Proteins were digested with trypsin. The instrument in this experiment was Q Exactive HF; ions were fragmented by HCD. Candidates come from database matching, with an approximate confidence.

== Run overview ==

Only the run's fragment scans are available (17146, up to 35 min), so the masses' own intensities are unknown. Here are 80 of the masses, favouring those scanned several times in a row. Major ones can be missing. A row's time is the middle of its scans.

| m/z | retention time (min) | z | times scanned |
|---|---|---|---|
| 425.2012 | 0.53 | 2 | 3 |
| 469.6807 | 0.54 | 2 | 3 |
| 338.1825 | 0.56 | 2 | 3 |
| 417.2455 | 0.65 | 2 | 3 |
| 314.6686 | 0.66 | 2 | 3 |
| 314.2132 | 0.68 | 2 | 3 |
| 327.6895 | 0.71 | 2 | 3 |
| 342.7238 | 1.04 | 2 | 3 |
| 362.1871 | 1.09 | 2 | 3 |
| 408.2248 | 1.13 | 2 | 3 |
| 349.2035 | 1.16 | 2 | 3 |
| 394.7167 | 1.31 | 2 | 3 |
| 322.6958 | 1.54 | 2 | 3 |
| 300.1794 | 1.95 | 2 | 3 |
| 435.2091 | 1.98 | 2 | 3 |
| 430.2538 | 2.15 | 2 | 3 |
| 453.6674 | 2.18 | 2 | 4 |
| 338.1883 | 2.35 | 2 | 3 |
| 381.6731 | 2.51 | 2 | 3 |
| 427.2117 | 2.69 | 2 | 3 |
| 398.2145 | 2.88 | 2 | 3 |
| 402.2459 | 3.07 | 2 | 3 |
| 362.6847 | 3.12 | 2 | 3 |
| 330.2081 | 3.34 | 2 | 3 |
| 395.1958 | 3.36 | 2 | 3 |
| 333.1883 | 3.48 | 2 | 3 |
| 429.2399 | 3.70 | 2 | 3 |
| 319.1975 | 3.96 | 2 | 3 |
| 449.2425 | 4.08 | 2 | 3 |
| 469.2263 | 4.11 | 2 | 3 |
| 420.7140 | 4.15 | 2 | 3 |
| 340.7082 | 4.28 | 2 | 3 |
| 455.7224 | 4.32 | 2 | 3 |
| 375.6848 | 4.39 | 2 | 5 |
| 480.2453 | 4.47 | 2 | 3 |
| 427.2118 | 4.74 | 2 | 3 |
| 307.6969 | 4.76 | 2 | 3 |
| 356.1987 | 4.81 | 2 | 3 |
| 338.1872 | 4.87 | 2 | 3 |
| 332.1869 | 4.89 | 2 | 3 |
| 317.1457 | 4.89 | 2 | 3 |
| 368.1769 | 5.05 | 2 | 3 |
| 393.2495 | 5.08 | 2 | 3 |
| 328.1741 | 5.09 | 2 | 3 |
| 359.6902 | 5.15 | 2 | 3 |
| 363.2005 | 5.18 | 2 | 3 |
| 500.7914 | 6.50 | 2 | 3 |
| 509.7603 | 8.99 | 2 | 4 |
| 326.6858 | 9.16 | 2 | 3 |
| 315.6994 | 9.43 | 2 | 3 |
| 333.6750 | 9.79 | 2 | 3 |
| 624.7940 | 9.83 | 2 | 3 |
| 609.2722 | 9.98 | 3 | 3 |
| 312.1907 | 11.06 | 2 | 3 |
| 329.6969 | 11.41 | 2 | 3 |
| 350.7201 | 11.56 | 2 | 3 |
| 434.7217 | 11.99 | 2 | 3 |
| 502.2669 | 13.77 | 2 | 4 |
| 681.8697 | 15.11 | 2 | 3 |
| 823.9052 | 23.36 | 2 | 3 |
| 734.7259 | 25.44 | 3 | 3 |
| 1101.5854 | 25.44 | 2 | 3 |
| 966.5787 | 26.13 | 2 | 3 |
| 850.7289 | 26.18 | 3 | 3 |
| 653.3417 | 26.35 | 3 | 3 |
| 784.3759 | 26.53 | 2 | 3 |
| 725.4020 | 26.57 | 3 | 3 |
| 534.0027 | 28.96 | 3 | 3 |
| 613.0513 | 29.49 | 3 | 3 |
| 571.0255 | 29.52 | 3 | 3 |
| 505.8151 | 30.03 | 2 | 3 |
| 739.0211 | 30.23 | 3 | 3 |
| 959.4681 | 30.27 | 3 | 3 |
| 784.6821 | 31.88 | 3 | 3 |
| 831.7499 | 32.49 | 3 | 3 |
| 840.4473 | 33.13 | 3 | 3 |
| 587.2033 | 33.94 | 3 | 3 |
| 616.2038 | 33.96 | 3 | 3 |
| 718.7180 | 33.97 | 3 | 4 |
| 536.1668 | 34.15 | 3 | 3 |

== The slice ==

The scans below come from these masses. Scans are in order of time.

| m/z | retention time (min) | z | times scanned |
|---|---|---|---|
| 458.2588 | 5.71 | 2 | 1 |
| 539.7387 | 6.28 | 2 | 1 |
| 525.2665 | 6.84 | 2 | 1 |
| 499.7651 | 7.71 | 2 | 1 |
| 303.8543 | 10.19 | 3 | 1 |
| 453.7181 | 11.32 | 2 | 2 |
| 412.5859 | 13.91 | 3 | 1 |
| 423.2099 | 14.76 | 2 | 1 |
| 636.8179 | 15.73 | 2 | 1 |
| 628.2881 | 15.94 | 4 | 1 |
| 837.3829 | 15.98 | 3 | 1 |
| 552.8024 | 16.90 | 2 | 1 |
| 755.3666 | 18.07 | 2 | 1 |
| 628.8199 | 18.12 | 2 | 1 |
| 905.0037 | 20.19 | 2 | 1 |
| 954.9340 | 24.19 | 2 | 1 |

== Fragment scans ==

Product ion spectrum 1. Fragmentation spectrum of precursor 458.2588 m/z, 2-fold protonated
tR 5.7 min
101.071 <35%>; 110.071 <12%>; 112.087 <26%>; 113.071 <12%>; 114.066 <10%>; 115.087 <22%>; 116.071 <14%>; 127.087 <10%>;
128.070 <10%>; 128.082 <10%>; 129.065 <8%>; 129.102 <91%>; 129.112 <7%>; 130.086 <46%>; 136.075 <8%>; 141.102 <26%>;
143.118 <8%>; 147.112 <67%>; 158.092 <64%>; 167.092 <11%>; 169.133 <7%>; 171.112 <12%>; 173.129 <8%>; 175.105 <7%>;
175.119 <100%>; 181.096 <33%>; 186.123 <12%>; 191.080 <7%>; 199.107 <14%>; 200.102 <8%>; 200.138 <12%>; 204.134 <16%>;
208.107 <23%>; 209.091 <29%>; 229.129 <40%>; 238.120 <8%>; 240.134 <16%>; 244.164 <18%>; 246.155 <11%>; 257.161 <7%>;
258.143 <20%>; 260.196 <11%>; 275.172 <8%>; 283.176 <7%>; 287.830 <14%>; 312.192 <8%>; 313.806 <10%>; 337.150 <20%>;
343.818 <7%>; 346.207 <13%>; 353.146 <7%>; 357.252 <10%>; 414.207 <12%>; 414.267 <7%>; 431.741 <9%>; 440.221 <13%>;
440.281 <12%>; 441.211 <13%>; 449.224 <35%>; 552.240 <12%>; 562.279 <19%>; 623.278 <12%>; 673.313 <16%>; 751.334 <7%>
Shortlist: not identified

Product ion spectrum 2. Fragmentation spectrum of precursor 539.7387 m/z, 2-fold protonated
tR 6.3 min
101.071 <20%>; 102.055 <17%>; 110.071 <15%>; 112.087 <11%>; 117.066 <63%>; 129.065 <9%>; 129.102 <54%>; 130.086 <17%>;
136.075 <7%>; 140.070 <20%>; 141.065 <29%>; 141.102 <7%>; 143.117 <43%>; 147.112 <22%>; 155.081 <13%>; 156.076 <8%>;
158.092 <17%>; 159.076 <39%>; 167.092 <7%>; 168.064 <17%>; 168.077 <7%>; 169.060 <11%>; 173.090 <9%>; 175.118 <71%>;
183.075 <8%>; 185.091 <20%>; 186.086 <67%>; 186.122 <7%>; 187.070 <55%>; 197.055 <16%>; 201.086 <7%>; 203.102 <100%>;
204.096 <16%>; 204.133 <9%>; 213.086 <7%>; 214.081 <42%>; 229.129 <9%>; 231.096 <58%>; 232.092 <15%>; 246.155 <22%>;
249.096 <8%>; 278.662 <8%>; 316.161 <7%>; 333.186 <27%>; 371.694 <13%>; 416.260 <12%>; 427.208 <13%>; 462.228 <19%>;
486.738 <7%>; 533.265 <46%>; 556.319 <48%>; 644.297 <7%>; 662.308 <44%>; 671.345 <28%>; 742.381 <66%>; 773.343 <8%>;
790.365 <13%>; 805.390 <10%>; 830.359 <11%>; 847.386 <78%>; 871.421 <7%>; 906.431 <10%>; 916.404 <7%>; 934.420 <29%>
Shortlist:
- (cam)-SSGQEAESAR (prob. 0.90)
Peaks accounted for: 175.118 = y1 | 246.155 = y2 | 333.186 = y3 | 462.228 = y4 | 533.265 = y5 | 662.308 = y6 | 790.365 = y7 | 847.386 = y8 | 934.420 = y9 | 232.092 = b2 | 158.092 = y1-NH3 | 229.129 = y2-NH3 | 316.161 = y3-NH3 | 644.297 = y6-H2O | 773.343 = y7-NH3 | 830.359 = y8-NH3 | 916.404 = y9-H2O | 214.081 = b2-H2O | 117.066 = a1 | 204.096 = a2 | 101.071 = imm Q | 102.055 = imm E | 112.087 = imm R-NH3

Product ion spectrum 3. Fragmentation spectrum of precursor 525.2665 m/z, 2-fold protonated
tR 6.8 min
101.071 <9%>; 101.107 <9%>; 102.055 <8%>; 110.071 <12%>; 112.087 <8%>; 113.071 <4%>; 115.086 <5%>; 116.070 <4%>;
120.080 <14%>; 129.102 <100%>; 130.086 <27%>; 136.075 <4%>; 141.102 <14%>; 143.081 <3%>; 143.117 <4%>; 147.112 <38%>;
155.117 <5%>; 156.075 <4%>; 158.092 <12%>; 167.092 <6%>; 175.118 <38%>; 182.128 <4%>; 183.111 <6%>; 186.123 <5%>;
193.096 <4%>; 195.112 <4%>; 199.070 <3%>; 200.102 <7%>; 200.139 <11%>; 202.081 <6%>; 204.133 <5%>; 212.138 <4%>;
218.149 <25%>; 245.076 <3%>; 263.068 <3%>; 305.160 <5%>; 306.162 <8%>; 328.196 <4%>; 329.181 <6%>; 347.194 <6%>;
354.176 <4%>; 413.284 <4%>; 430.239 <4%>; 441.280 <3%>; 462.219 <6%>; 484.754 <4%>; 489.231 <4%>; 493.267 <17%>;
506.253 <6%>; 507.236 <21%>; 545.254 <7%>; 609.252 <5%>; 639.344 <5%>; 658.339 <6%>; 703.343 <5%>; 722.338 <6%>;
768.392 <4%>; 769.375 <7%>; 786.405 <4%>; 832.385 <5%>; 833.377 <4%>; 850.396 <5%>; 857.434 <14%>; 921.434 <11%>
Shortlist:
- KAQIM(ox)DEAK (prob. 0.99)
Peaks accounted for: 147.112 = y1 | 218.149 = y2 | 347.194 = y3 | 462.219 = y4 | 609.252 = y5 | 722.338 = y6 | 850.396 = y7 | 921.434 = y8 | 200.139 = b2 | 328.196 = b3 | 441.280 = b4 | 703.343 = b6 | 832.385 = b7 | 129.102 = y1-H2O | 130.086 = y1-NH3 | 329.181 = y3-H2O | 545.254 = y5-CH4SO | 658.339 = y6-CH4SO | 833.377 = y7-NH3 | 857.434 = y8-CH4SO | 182.128 = b2-H2O | 183.111 = b2-NH3 | 212.138 = b4-H2O++ | 639.344 = b6-CH4SO | 768.392 = b7-CH4SO | 101.107 = a1 | 413.284 = a4 | 493.267 = parent-CH4SO++ | 101.071 = imm Q | 102.055 = imm E

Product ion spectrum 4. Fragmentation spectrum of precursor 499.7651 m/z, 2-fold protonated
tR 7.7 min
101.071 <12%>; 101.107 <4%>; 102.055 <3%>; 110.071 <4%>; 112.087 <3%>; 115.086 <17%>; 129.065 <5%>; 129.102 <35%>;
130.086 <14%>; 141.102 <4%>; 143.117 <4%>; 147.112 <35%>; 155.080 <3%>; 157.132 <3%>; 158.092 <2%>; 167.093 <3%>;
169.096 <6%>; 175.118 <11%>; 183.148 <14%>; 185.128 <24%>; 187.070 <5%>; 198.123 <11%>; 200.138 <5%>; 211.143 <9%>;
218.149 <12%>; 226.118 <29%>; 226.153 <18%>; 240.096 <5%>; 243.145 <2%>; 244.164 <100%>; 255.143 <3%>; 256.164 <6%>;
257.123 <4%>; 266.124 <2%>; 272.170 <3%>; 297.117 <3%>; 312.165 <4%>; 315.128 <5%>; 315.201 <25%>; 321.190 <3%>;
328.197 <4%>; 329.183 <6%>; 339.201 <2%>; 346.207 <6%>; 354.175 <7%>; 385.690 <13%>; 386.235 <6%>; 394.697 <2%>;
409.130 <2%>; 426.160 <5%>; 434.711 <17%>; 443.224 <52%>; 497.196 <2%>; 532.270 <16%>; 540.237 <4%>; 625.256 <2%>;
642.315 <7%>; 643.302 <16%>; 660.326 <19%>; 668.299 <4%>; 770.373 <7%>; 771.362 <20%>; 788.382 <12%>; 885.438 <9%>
Shortlist:
- LPQQGEQAK (prob. 0.99)
Peaks accounted for: 147.112 = y1 | 218.149 = y2 | 346.207 = y3 | 532.270 = y5 | 660.326 = y6 | 788.382 = y7 | 394.697 = y7++ | 885.438 = y8 | 443.224 = y8++ | 211.143 = b2 | 339.201 = b3 | 129.102 = y1-H2O | 130.086 = y1-NH3 | 200.138 = y2-H2O | 328.197 = y3-H2O | 329.183 = y3-NH3 | 642.315 = y6-H2O | 643.302 = y6-NH3 | 770.373 = y7-H2O | 771.362 = y7-NH3 | 385.690 = y7-H2O++ | 434.711 = y8-NH3++ | 321.190 = b3-H2O | 183.148 = a2 | 187.070 = int. GE | 198.123 = int. PQ-CO | 226.118 = int. PQ | 257.123 = int. QQ | 297.117 = int. QGE-H2O | 315.128 = int. QGE | 354.175 = int. PQQ | 540.237 = int. PQQGE | 668.299 = int. PQQGEQ | 101.071 = imm Q | 101.107 = imm K | 102.055 = imm E

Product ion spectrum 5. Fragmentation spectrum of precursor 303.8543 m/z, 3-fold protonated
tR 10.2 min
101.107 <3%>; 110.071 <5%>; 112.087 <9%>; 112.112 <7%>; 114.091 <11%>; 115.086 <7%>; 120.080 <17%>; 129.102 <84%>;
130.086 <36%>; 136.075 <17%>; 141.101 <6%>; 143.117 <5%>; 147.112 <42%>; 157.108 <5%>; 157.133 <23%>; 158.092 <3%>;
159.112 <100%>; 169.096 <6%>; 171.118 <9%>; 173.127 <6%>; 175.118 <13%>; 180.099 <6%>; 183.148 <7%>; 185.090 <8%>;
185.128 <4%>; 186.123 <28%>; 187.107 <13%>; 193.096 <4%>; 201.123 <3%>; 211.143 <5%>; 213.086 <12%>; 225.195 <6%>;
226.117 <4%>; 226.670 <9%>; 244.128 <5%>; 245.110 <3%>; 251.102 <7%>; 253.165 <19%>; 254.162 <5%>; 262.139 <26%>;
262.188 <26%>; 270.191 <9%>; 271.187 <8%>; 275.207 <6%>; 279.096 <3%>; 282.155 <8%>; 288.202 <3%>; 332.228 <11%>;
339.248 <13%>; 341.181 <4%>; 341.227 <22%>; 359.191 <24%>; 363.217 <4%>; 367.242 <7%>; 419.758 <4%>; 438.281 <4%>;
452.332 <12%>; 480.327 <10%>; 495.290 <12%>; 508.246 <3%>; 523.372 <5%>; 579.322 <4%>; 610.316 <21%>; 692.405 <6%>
Shortlist:
- ALRPLPDK (prob. 0.99)
Peaks accounted for: 147.112 = y1 | 262.139 = y2 | 359.191 = y3 | 180.099 = y3++ | 363.217 = y6++ | 419.758 = y7++ | 185.128 = b2 | 341.227 = b3 | 171.118 = b3++ | 438.281 = b4 | 129.102 = y1-H2O | 130.086 = y1-NH3 | 244.128 = y2-H2O | 245.110 = y2-NH3 | 341.181 = y3-H2O | 157.133 = a2 | 367.242 = int. LRP | 480.327 = int. LRPL | 101.107 = imm K | 112.087 = imm R-NH3

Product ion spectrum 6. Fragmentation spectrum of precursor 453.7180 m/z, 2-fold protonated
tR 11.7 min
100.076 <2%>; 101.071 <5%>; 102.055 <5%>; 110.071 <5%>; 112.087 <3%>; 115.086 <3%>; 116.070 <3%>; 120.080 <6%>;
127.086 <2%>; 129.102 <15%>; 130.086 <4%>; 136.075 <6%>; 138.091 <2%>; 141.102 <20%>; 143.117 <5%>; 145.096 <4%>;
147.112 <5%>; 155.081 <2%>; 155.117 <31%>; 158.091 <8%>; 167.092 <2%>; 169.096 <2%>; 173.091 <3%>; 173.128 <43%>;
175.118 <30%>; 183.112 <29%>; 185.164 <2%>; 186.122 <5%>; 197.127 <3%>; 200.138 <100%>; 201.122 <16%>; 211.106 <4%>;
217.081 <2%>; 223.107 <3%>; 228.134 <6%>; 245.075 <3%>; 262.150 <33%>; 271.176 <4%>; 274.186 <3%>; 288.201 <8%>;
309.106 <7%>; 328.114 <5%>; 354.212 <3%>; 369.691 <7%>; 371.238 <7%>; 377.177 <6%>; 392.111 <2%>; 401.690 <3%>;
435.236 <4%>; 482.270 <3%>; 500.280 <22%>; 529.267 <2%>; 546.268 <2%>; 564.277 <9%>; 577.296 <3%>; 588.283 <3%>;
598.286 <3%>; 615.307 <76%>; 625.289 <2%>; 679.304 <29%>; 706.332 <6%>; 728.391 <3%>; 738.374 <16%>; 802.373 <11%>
Shortlist:
- NIDEM(ox)IR (prob. 0.50)
- NIDEM(ox)LR (prob. 0.50)
Fragments explained for the first candidate: 175.118 = y1 | 288.201 = y2 | 435.236 = y3 | 564.277 = y4 | 679.304 = y5 | 228.134 = b2 | 158.091 = y1-NH3 | 271.176 = y2-NH3 | 371.238 = y3-CH4SO | 500.280 = y4-CH4SO | 546.268 = y4-H2O | 615.307 = y5-CH4SO | 728.391 = y6-CH4SO | 211.106 = b2-NH3 | 200.138 = a2 | 392.111 = int. DEM(ox) | 102.055 = imm E | 112.087 = imm R-NH3

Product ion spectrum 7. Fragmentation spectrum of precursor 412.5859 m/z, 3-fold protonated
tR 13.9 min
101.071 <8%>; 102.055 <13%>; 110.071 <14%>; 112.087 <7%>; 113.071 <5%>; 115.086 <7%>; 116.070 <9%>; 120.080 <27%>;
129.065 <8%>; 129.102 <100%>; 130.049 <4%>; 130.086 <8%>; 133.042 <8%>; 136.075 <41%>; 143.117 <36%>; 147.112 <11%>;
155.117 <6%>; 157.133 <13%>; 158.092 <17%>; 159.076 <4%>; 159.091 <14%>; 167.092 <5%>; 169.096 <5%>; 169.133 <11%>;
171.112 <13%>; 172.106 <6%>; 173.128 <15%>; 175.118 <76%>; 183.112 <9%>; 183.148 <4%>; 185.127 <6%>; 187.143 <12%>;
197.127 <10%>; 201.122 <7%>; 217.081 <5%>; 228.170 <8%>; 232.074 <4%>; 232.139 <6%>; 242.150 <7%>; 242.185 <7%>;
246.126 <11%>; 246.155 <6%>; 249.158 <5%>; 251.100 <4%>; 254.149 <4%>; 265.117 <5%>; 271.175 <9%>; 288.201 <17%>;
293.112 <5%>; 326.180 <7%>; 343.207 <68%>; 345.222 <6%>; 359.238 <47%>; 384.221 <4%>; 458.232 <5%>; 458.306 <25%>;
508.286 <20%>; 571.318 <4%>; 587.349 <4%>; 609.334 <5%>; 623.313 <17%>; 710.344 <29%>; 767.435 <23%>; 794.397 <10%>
Shortlist:
- AGIVKPVLDPAR (prob. 0.99)
Peaks accounted for: 175.118 = y1 | 246.155 = y2 | 343.207 = y3 | 172.106 = y3++ | 458.232 = y4 | 571.318 = y5 | 767.435 = y7 | 384.221 = y7++ | 129.065 = b2 | 242.150 = b3 | 158.092 = y1-NH3 | 326.180 = y3-NH3 | 101.071 = a2 | 112.087 = imm R-NH3

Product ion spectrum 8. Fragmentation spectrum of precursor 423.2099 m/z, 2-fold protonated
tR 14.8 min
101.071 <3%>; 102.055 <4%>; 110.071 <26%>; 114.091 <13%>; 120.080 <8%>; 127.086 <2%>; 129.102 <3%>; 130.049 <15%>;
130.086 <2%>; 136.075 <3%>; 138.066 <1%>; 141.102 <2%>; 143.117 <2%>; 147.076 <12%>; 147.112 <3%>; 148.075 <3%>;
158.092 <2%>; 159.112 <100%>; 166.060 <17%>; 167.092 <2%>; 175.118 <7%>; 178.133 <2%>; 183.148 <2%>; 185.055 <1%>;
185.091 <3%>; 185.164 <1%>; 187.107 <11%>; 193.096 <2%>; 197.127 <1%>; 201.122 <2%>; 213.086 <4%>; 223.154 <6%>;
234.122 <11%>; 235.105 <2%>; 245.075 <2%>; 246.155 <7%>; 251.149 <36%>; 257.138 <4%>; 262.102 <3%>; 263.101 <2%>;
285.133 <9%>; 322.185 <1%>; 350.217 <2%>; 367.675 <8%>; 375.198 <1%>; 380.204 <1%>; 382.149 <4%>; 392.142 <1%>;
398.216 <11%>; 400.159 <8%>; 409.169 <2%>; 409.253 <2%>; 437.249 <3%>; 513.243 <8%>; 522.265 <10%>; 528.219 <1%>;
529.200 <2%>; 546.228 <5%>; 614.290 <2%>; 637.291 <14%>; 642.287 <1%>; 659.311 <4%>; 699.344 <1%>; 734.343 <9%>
Shortlist:
- SVIHFDQ (prob. 0.99)
Peaks accounted for: 147.076 = y1 | 262.102 = y2 | 409.169 = y3 | 546.228 = y4 | 659.311 = y5 | 187.107 = b2 | 437.249 = b4 | 699.344 = b6 | 130.049 = y1-NH3 | 245.075 = y2-NH3 | 392.142 = y3-NH3 | 528.219 = y4-H2O | 529.200 = y4-NH3 | 642.287 = y5-NH3 | 159.112 = a2 | 409.253 = a4 | 223.154 = int. IH-CO | 235.105 = int. FD-CO | 251.149 = int. IH | 257.138 = int. HF-CO | 263.101 = int. FD | 285.133 = int. HF | 350.217 = int. VIH | 398.216 = int. IHF | 400.159 = int. HFD | 513.243 = int. IHFD | 101.071 = imm Q | 110.071 = imm H | 120.080 = imm F

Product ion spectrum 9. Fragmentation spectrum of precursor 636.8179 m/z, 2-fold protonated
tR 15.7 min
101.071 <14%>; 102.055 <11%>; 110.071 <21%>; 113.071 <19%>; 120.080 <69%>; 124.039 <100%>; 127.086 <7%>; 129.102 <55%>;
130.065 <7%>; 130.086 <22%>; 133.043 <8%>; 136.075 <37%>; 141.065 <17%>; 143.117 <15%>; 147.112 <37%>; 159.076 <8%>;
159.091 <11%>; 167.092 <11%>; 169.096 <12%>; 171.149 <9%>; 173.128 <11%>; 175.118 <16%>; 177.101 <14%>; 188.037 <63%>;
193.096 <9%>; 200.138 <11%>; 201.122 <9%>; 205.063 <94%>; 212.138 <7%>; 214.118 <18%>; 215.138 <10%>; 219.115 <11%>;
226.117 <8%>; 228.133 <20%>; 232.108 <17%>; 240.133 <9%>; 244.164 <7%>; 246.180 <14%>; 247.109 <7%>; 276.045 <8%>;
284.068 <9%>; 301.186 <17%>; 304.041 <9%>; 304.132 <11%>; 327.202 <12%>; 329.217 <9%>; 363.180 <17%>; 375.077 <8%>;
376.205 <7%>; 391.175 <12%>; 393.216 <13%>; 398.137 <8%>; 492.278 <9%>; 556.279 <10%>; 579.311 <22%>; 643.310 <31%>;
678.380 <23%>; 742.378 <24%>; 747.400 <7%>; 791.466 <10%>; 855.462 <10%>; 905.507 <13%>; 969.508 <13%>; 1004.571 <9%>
Shortlist:
- GM(ox)VNLVSYM(ox)VK (prob. 0.99)
Peaks accounted for: 147.112 = y1 | 246.180 = y2 | 393.216 = y3 | 556.279 = y4 | 643.310 = y5 | 742.378 = y6 | 855.462 = y7 | 969.508 = y8 | 205.063 = b2 | 304.132 = b3 | 129.102 = y1-H2O | 130.086 = y1-NH3 | 329.217 = y3-CH4SO | 492.278 = y4-CH4SO | 579.311 = y5-CH4SO | 678.380 = y6-CH4SO | 363.180 = y6-NH3++ | 791.466 = y7-CH4SO | 905.507 = y8-CH4SO | 1004.571 = y9-CH4SO | 141.065 = b2-CH4SO | 240.133 = b3-CH4SO | 327.202 = int. VNL | 398.137 = int. SYM(ox) | 136.075 = imm Y

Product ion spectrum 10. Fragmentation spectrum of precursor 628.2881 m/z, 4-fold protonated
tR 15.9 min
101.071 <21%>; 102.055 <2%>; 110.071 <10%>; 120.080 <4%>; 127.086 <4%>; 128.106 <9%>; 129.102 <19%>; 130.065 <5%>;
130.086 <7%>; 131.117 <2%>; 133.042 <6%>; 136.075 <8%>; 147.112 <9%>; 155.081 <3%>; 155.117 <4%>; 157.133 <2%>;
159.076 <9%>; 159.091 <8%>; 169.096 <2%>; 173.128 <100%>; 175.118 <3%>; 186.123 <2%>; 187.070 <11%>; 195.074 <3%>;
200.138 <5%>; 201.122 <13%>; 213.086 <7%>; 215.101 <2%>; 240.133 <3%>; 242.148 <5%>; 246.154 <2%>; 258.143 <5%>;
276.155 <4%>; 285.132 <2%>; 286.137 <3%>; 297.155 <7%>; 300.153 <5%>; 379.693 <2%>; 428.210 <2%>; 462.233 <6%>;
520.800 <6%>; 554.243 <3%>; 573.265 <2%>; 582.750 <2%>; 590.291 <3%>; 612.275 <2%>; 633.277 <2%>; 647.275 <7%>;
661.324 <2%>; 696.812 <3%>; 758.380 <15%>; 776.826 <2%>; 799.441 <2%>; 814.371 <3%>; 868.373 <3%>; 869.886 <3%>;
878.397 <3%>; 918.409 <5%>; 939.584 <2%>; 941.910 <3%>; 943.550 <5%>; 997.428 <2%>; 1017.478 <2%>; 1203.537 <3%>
Shortlist:
- TVDALQFHEEHGEVC(cam)PAQWEK (prob. 0.99)
Peaks accounted for: 147.112 = y1 | 276.155 = y2 | 462.233 = y3 | 590.291 = y4 | 661.324 = y5 | 758.380 = y6 | 379.693 = y6++ | 918.409 = y7 | 1017.478 = y8 | 1203.537 = y10 | 868.373 = y14++ | 941.910 = y15++ | 201.122 = b2 | 129.102 = y1-H2O | 130.086 = y1-NH3 | 258.143 = y2-H2O | 573.265 = y4-NH3 | 997.428 = y16-NH3++ | 173.128 = a2 | 159.076 = int. DA-CO | 169.096 = int. PA | 187.070 = int. DA | 215.101 = int. VD | 242.148 = int. LQ | 285.132 = int. FH | 286.137 = int. VDA | 297.155 = int. PAQ | 300.153 = int. DAL | 428.210 = int. DALQ | 612.275 = int. PAQWE | 101.071 = imm Q | 102.055 = imm E | 110.071 = imm H | 120.080 = imm F | 133.042 = imm C(cam) | 159.091 = imm W

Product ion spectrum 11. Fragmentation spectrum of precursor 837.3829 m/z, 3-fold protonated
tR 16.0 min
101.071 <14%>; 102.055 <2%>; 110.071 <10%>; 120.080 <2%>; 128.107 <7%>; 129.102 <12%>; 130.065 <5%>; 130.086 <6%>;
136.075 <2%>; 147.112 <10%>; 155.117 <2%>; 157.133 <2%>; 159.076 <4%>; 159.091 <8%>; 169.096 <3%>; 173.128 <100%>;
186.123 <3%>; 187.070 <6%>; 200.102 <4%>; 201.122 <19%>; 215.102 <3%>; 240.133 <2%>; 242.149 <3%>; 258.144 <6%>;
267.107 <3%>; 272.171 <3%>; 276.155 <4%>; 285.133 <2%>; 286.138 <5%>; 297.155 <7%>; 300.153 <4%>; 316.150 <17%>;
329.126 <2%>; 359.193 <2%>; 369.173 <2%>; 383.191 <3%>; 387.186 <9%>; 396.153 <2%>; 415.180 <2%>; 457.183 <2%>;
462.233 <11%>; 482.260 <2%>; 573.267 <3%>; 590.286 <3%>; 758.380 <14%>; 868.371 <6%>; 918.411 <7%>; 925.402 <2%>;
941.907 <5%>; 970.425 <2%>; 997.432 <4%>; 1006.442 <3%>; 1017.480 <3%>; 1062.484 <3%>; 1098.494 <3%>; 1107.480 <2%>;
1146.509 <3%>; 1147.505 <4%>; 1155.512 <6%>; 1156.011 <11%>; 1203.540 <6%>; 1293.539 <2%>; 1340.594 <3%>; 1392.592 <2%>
Same neutral mass as scan 10, in a different charge state and at about the same time. The peaks in common include scan 10's y3, y4, y6, y7, y8, y10, y14++ and y15++.
Shortlist:
- TVDALQFHEEHGEVC(cam)PAQWEK (prob. 0.99)
Peaks accounted for: 147.112 = y1 | 276.155 = y2 | 462.233 = y3 | 590.286 = y4 | 758.380 = y6 | 918.411 = y7 | 1017.480 = y8 | 1146.509 = y9 | 1203.540 = y10 | 1340.594 = y11 | 868.371 = y14++ | 941.907 = y15++ | 1062.484 = y17++ | 1155.512 = y19++ | 201.122 = b2 | 316.150 = b3 | 387.186 = b4 | 925.402 = b16++ | 129.102 = y1-H2O | 130.086 = y1-NH3 | 258.144 = y2-H2O | 573.267 = y4-NH3 | 997.432 = y16-NH3++ | 369.173 = b4-H2O | 482.260 = b5-H2O | 173.128 = a2 | 359.193 = a4 | 159.076 = int. DA-CO | 169.096 = int. PA | 187.070 = int. DA | 200.102 = int. AQ | 215.102 = int. VD | 242.149 = int. LQ | 267.107 = int. HE | 285.133 = int. FH | 286.138 = int. VDA | 297.155 = int. PAQ | 300.153 = int. DAL | 329.126 = int. C(cam)PA | 396.153 = int. HEE | 457.183 = int. C(cam)PAQ | 101.071 = imm Q | 102.055 = imm E | 110.071 = imm H | 120.080 = imm F | 159.091 = imm W | 1156.011 = y19++ isotope

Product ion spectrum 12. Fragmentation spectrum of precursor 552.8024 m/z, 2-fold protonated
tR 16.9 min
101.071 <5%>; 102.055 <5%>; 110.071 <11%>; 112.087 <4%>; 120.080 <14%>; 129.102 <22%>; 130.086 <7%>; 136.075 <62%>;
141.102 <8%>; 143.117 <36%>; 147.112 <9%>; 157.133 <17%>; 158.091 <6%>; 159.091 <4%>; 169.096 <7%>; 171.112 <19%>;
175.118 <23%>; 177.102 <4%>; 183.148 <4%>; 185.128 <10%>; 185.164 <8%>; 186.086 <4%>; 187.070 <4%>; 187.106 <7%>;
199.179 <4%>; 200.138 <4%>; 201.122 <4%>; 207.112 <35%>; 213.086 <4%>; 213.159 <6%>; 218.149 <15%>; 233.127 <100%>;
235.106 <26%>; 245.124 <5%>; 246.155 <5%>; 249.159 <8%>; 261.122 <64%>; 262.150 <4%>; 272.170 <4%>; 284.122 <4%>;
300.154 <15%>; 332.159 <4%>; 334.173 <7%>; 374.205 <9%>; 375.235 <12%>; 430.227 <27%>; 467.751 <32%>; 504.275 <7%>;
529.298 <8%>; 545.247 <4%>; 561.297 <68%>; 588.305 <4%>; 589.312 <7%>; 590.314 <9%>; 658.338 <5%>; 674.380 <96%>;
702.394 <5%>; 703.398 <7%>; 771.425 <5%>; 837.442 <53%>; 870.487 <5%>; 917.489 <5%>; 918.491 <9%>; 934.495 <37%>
Shortlist:
- VAPYLGELSR (prob. 0.99)
Peaks accounted for: 175.118 = y1 | 262.150 = y2 | 375.235 = y3 | 504.275 = y4 | 561.297 = y5 | 674.380 = y6 | 837.442 = y7 | 934.495 = y8 | 467.751 = y8++ | 171.112 = b2 | 158.091 = y1-NH3 | 245.124 = y2-NH3 | 143.117 = a2 | 141.102 = int. AP-CO | 169.096 = int. AP | 187.070 = int. GE | 201.122 = int. LS | 233.127 = int. PY-CO | 261.122 = int. PY | 300.154 = int. LGE | 332.159 = int. APY | 334.173 = int. YLG | 374.205 = int. PYL | 102.055 = imm E | 112.087 = imm R-NH3 | 136.075 = imm Y

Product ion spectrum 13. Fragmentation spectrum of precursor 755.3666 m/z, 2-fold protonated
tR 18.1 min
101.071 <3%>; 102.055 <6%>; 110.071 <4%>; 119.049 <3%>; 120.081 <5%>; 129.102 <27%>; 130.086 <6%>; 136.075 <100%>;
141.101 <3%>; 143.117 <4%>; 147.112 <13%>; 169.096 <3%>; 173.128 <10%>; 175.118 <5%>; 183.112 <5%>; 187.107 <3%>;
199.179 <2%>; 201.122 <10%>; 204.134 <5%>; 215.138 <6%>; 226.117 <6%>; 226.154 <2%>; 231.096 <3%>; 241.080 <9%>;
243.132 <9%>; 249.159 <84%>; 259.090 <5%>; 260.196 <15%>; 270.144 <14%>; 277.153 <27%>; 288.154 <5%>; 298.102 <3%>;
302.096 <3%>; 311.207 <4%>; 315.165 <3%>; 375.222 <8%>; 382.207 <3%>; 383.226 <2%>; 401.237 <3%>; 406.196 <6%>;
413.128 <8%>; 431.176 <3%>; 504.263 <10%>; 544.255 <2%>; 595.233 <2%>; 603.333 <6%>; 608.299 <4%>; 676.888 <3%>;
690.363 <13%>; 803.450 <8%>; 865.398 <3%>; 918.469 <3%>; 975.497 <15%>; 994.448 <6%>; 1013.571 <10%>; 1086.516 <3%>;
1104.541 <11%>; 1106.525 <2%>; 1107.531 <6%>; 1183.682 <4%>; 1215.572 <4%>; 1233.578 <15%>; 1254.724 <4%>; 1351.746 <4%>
Shortlist:
- YLEEGDLSVEDIK (prob. 0.99)
Peaks accounted for: 147.112 = y1 | 260.196 = y2 | 375.222 = y3 | 504.263 = y4 | 603.333 = y5 | 690.363 = y6 | 803.450 = y7 | 918.469 = y8 | 975.497 = y9 | 1104.541 = y10 | 1233.578 = y11 | 277.153 = b2 | 406.196 = b3 | 129.102 = y1-H2O | 130.086 = y1-NH3 | 1086.516 = y10-H2O | 544.255 = y10-NH3++ | 1215.572 = y11-H2O | 249.159 = a2 | 169.096 = int. SV-H2O | 173.128 = int. LS-CO | 183.112 = int. LS-H2O | 187.107 = int. SV | 201.122 = int. LS | 215.138 = int. LE-CO | 231.096 = int. EE-CO | 241.080 = int. EE-H2O | 243.132 = int. LE | 259.090 = int. EE | 302.096 = int. EGD | 431.176 = int. SVED | 102.055 = imm E | 136.075 = imm Y

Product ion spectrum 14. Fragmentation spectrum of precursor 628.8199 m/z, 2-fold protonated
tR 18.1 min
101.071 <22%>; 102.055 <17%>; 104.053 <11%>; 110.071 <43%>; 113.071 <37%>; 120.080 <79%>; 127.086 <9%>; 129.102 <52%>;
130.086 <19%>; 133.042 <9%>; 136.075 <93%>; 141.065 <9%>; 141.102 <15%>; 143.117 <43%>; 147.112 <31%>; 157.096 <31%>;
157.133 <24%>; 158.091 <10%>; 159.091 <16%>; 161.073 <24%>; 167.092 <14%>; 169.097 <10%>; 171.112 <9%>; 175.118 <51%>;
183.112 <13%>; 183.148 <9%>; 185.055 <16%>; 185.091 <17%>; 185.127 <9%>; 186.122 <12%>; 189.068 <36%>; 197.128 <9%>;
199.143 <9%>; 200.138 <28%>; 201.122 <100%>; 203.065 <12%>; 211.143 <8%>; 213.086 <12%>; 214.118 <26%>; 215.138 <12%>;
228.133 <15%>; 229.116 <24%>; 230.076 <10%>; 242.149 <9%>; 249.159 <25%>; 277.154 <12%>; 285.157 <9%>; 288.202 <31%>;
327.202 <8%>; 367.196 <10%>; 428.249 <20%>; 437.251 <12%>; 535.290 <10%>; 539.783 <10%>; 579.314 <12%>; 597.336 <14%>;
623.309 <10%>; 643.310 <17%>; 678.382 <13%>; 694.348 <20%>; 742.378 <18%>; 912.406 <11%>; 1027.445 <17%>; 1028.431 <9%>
Against scan 9, the neutral mass is about 16.00 Da lighter. Shared peaks include scan 9's y1, y5 and y6. Shifted by that mass: that scan's b2 to 189.068.
Shortlist:
- GMVNLVSYM(ox)VK (prob. 0.90)
Peaks accounted for: 147.112 = y1 | 643.310 = y5 | 742.378 = y6 | 189.068 = b2 | 129.102 = y1-H2O | 130.086 = y1-NH3 | 579.314 = y5-CH4SO | 678.382 = y6-CH4SO | 161.073 = a2 | 104.053 = imm M | 136.075 = imm Y

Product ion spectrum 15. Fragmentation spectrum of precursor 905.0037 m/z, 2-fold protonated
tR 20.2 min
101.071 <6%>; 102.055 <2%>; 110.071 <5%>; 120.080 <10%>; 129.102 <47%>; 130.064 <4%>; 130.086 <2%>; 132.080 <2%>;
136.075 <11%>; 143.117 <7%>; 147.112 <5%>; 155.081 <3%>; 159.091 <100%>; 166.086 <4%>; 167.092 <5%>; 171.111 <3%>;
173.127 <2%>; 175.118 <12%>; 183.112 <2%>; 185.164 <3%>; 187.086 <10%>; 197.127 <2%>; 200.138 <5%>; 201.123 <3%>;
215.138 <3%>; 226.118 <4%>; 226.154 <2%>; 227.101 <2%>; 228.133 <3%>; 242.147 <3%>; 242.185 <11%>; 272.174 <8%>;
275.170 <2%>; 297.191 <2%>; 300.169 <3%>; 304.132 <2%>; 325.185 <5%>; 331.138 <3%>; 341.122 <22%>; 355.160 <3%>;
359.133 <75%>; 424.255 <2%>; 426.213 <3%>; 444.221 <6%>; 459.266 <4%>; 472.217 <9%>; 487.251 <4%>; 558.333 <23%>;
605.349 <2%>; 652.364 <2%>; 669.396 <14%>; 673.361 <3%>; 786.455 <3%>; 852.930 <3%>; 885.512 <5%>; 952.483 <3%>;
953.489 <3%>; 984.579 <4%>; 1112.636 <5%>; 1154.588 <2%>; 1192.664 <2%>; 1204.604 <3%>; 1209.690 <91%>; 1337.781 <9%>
Shortlist: unknown

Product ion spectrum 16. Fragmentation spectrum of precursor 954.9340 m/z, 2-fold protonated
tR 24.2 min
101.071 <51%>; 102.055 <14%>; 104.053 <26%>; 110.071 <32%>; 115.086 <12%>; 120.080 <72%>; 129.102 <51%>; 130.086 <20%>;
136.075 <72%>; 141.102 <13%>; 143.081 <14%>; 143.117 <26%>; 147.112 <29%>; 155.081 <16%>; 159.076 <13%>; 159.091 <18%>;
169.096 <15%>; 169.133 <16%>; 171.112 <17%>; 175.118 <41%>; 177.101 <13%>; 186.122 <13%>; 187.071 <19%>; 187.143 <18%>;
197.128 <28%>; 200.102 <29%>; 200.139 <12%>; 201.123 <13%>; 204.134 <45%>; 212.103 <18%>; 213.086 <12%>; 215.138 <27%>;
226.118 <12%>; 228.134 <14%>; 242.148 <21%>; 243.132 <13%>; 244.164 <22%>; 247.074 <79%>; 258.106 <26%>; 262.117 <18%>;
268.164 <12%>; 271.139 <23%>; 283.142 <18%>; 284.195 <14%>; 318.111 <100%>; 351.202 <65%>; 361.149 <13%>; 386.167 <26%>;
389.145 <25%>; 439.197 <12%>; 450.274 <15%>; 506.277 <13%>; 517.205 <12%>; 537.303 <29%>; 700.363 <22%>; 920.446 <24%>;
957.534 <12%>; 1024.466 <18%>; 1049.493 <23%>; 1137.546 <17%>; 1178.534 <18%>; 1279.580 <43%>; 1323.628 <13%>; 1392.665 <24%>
Shortlist:
- MDAAQLTEEGYYSVFGK (prob. 0.99)
Peaks accounted for: 147.112 = y1 | 204.134 = y2 | 351.202 = y3 | 450.274 = y4 | 537.303 = y5 | 700.363 = y6 | 920.446 = y8 | 1049.493 = y9 | 1178.534 = y10 | 1279.580 = y11 | 1392.665 = y12 | 247.074 = b2 | 318.111 = b3 | 389.145 = b4 | 517.205 = b5 | 129.102 = y1-H2O | 130.086 = y1-NH3 | 186.122 = y2-H2O | 115.086 = int. AA-CO | 143.081 = int. AA | 159.076 = int. DA-CO | 187.071 = int. DA | 187.143 = int. LT-CO | 197.128 = int. LT-H2O | 200.102 = int. AQ | 215.138 = int. LT | 242.148 = int. QL | 258.106 = int. DAA | 271.139 = int. AAQ | 386.167 = int. DAAQ | 101.071 = imm Q | 102.055 = imm E | 104.053 = imm M | 120.080 = imm F | 136.075 = imm Y

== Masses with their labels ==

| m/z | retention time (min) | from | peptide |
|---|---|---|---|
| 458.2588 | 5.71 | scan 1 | unknown |
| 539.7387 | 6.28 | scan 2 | (cam)-SSGQEAESAR |
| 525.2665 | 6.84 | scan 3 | KAQIM(ox)DEAK |
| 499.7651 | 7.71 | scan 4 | LPQQGEQAK |
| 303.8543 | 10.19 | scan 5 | ALRPLPDK |
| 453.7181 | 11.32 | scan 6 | NIDEM(ox)IR (I or L uncertain) |
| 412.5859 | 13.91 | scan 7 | AGIVKPVLDPAR |
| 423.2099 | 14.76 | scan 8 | SVIHFDQ |
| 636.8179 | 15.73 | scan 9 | GM(ox)VNLVSYM(ox)VK |
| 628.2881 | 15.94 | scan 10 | TVDALQFHEEHGEVC(cam)PAQWEK |
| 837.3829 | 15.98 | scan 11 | TVDALQFHEEHGEVC(cam)PAQWEK |
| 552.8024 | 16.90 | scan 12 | VAPYLGELSR |
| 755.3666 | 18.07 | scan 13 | YLEEGDLSVEDIK |
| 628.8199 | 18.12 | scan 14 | GMVNLVSYM(ox)VK |
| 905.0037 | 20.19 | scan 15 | unknown |
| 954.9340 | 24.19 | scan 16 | MDAAQLTEEGYYSVFGK |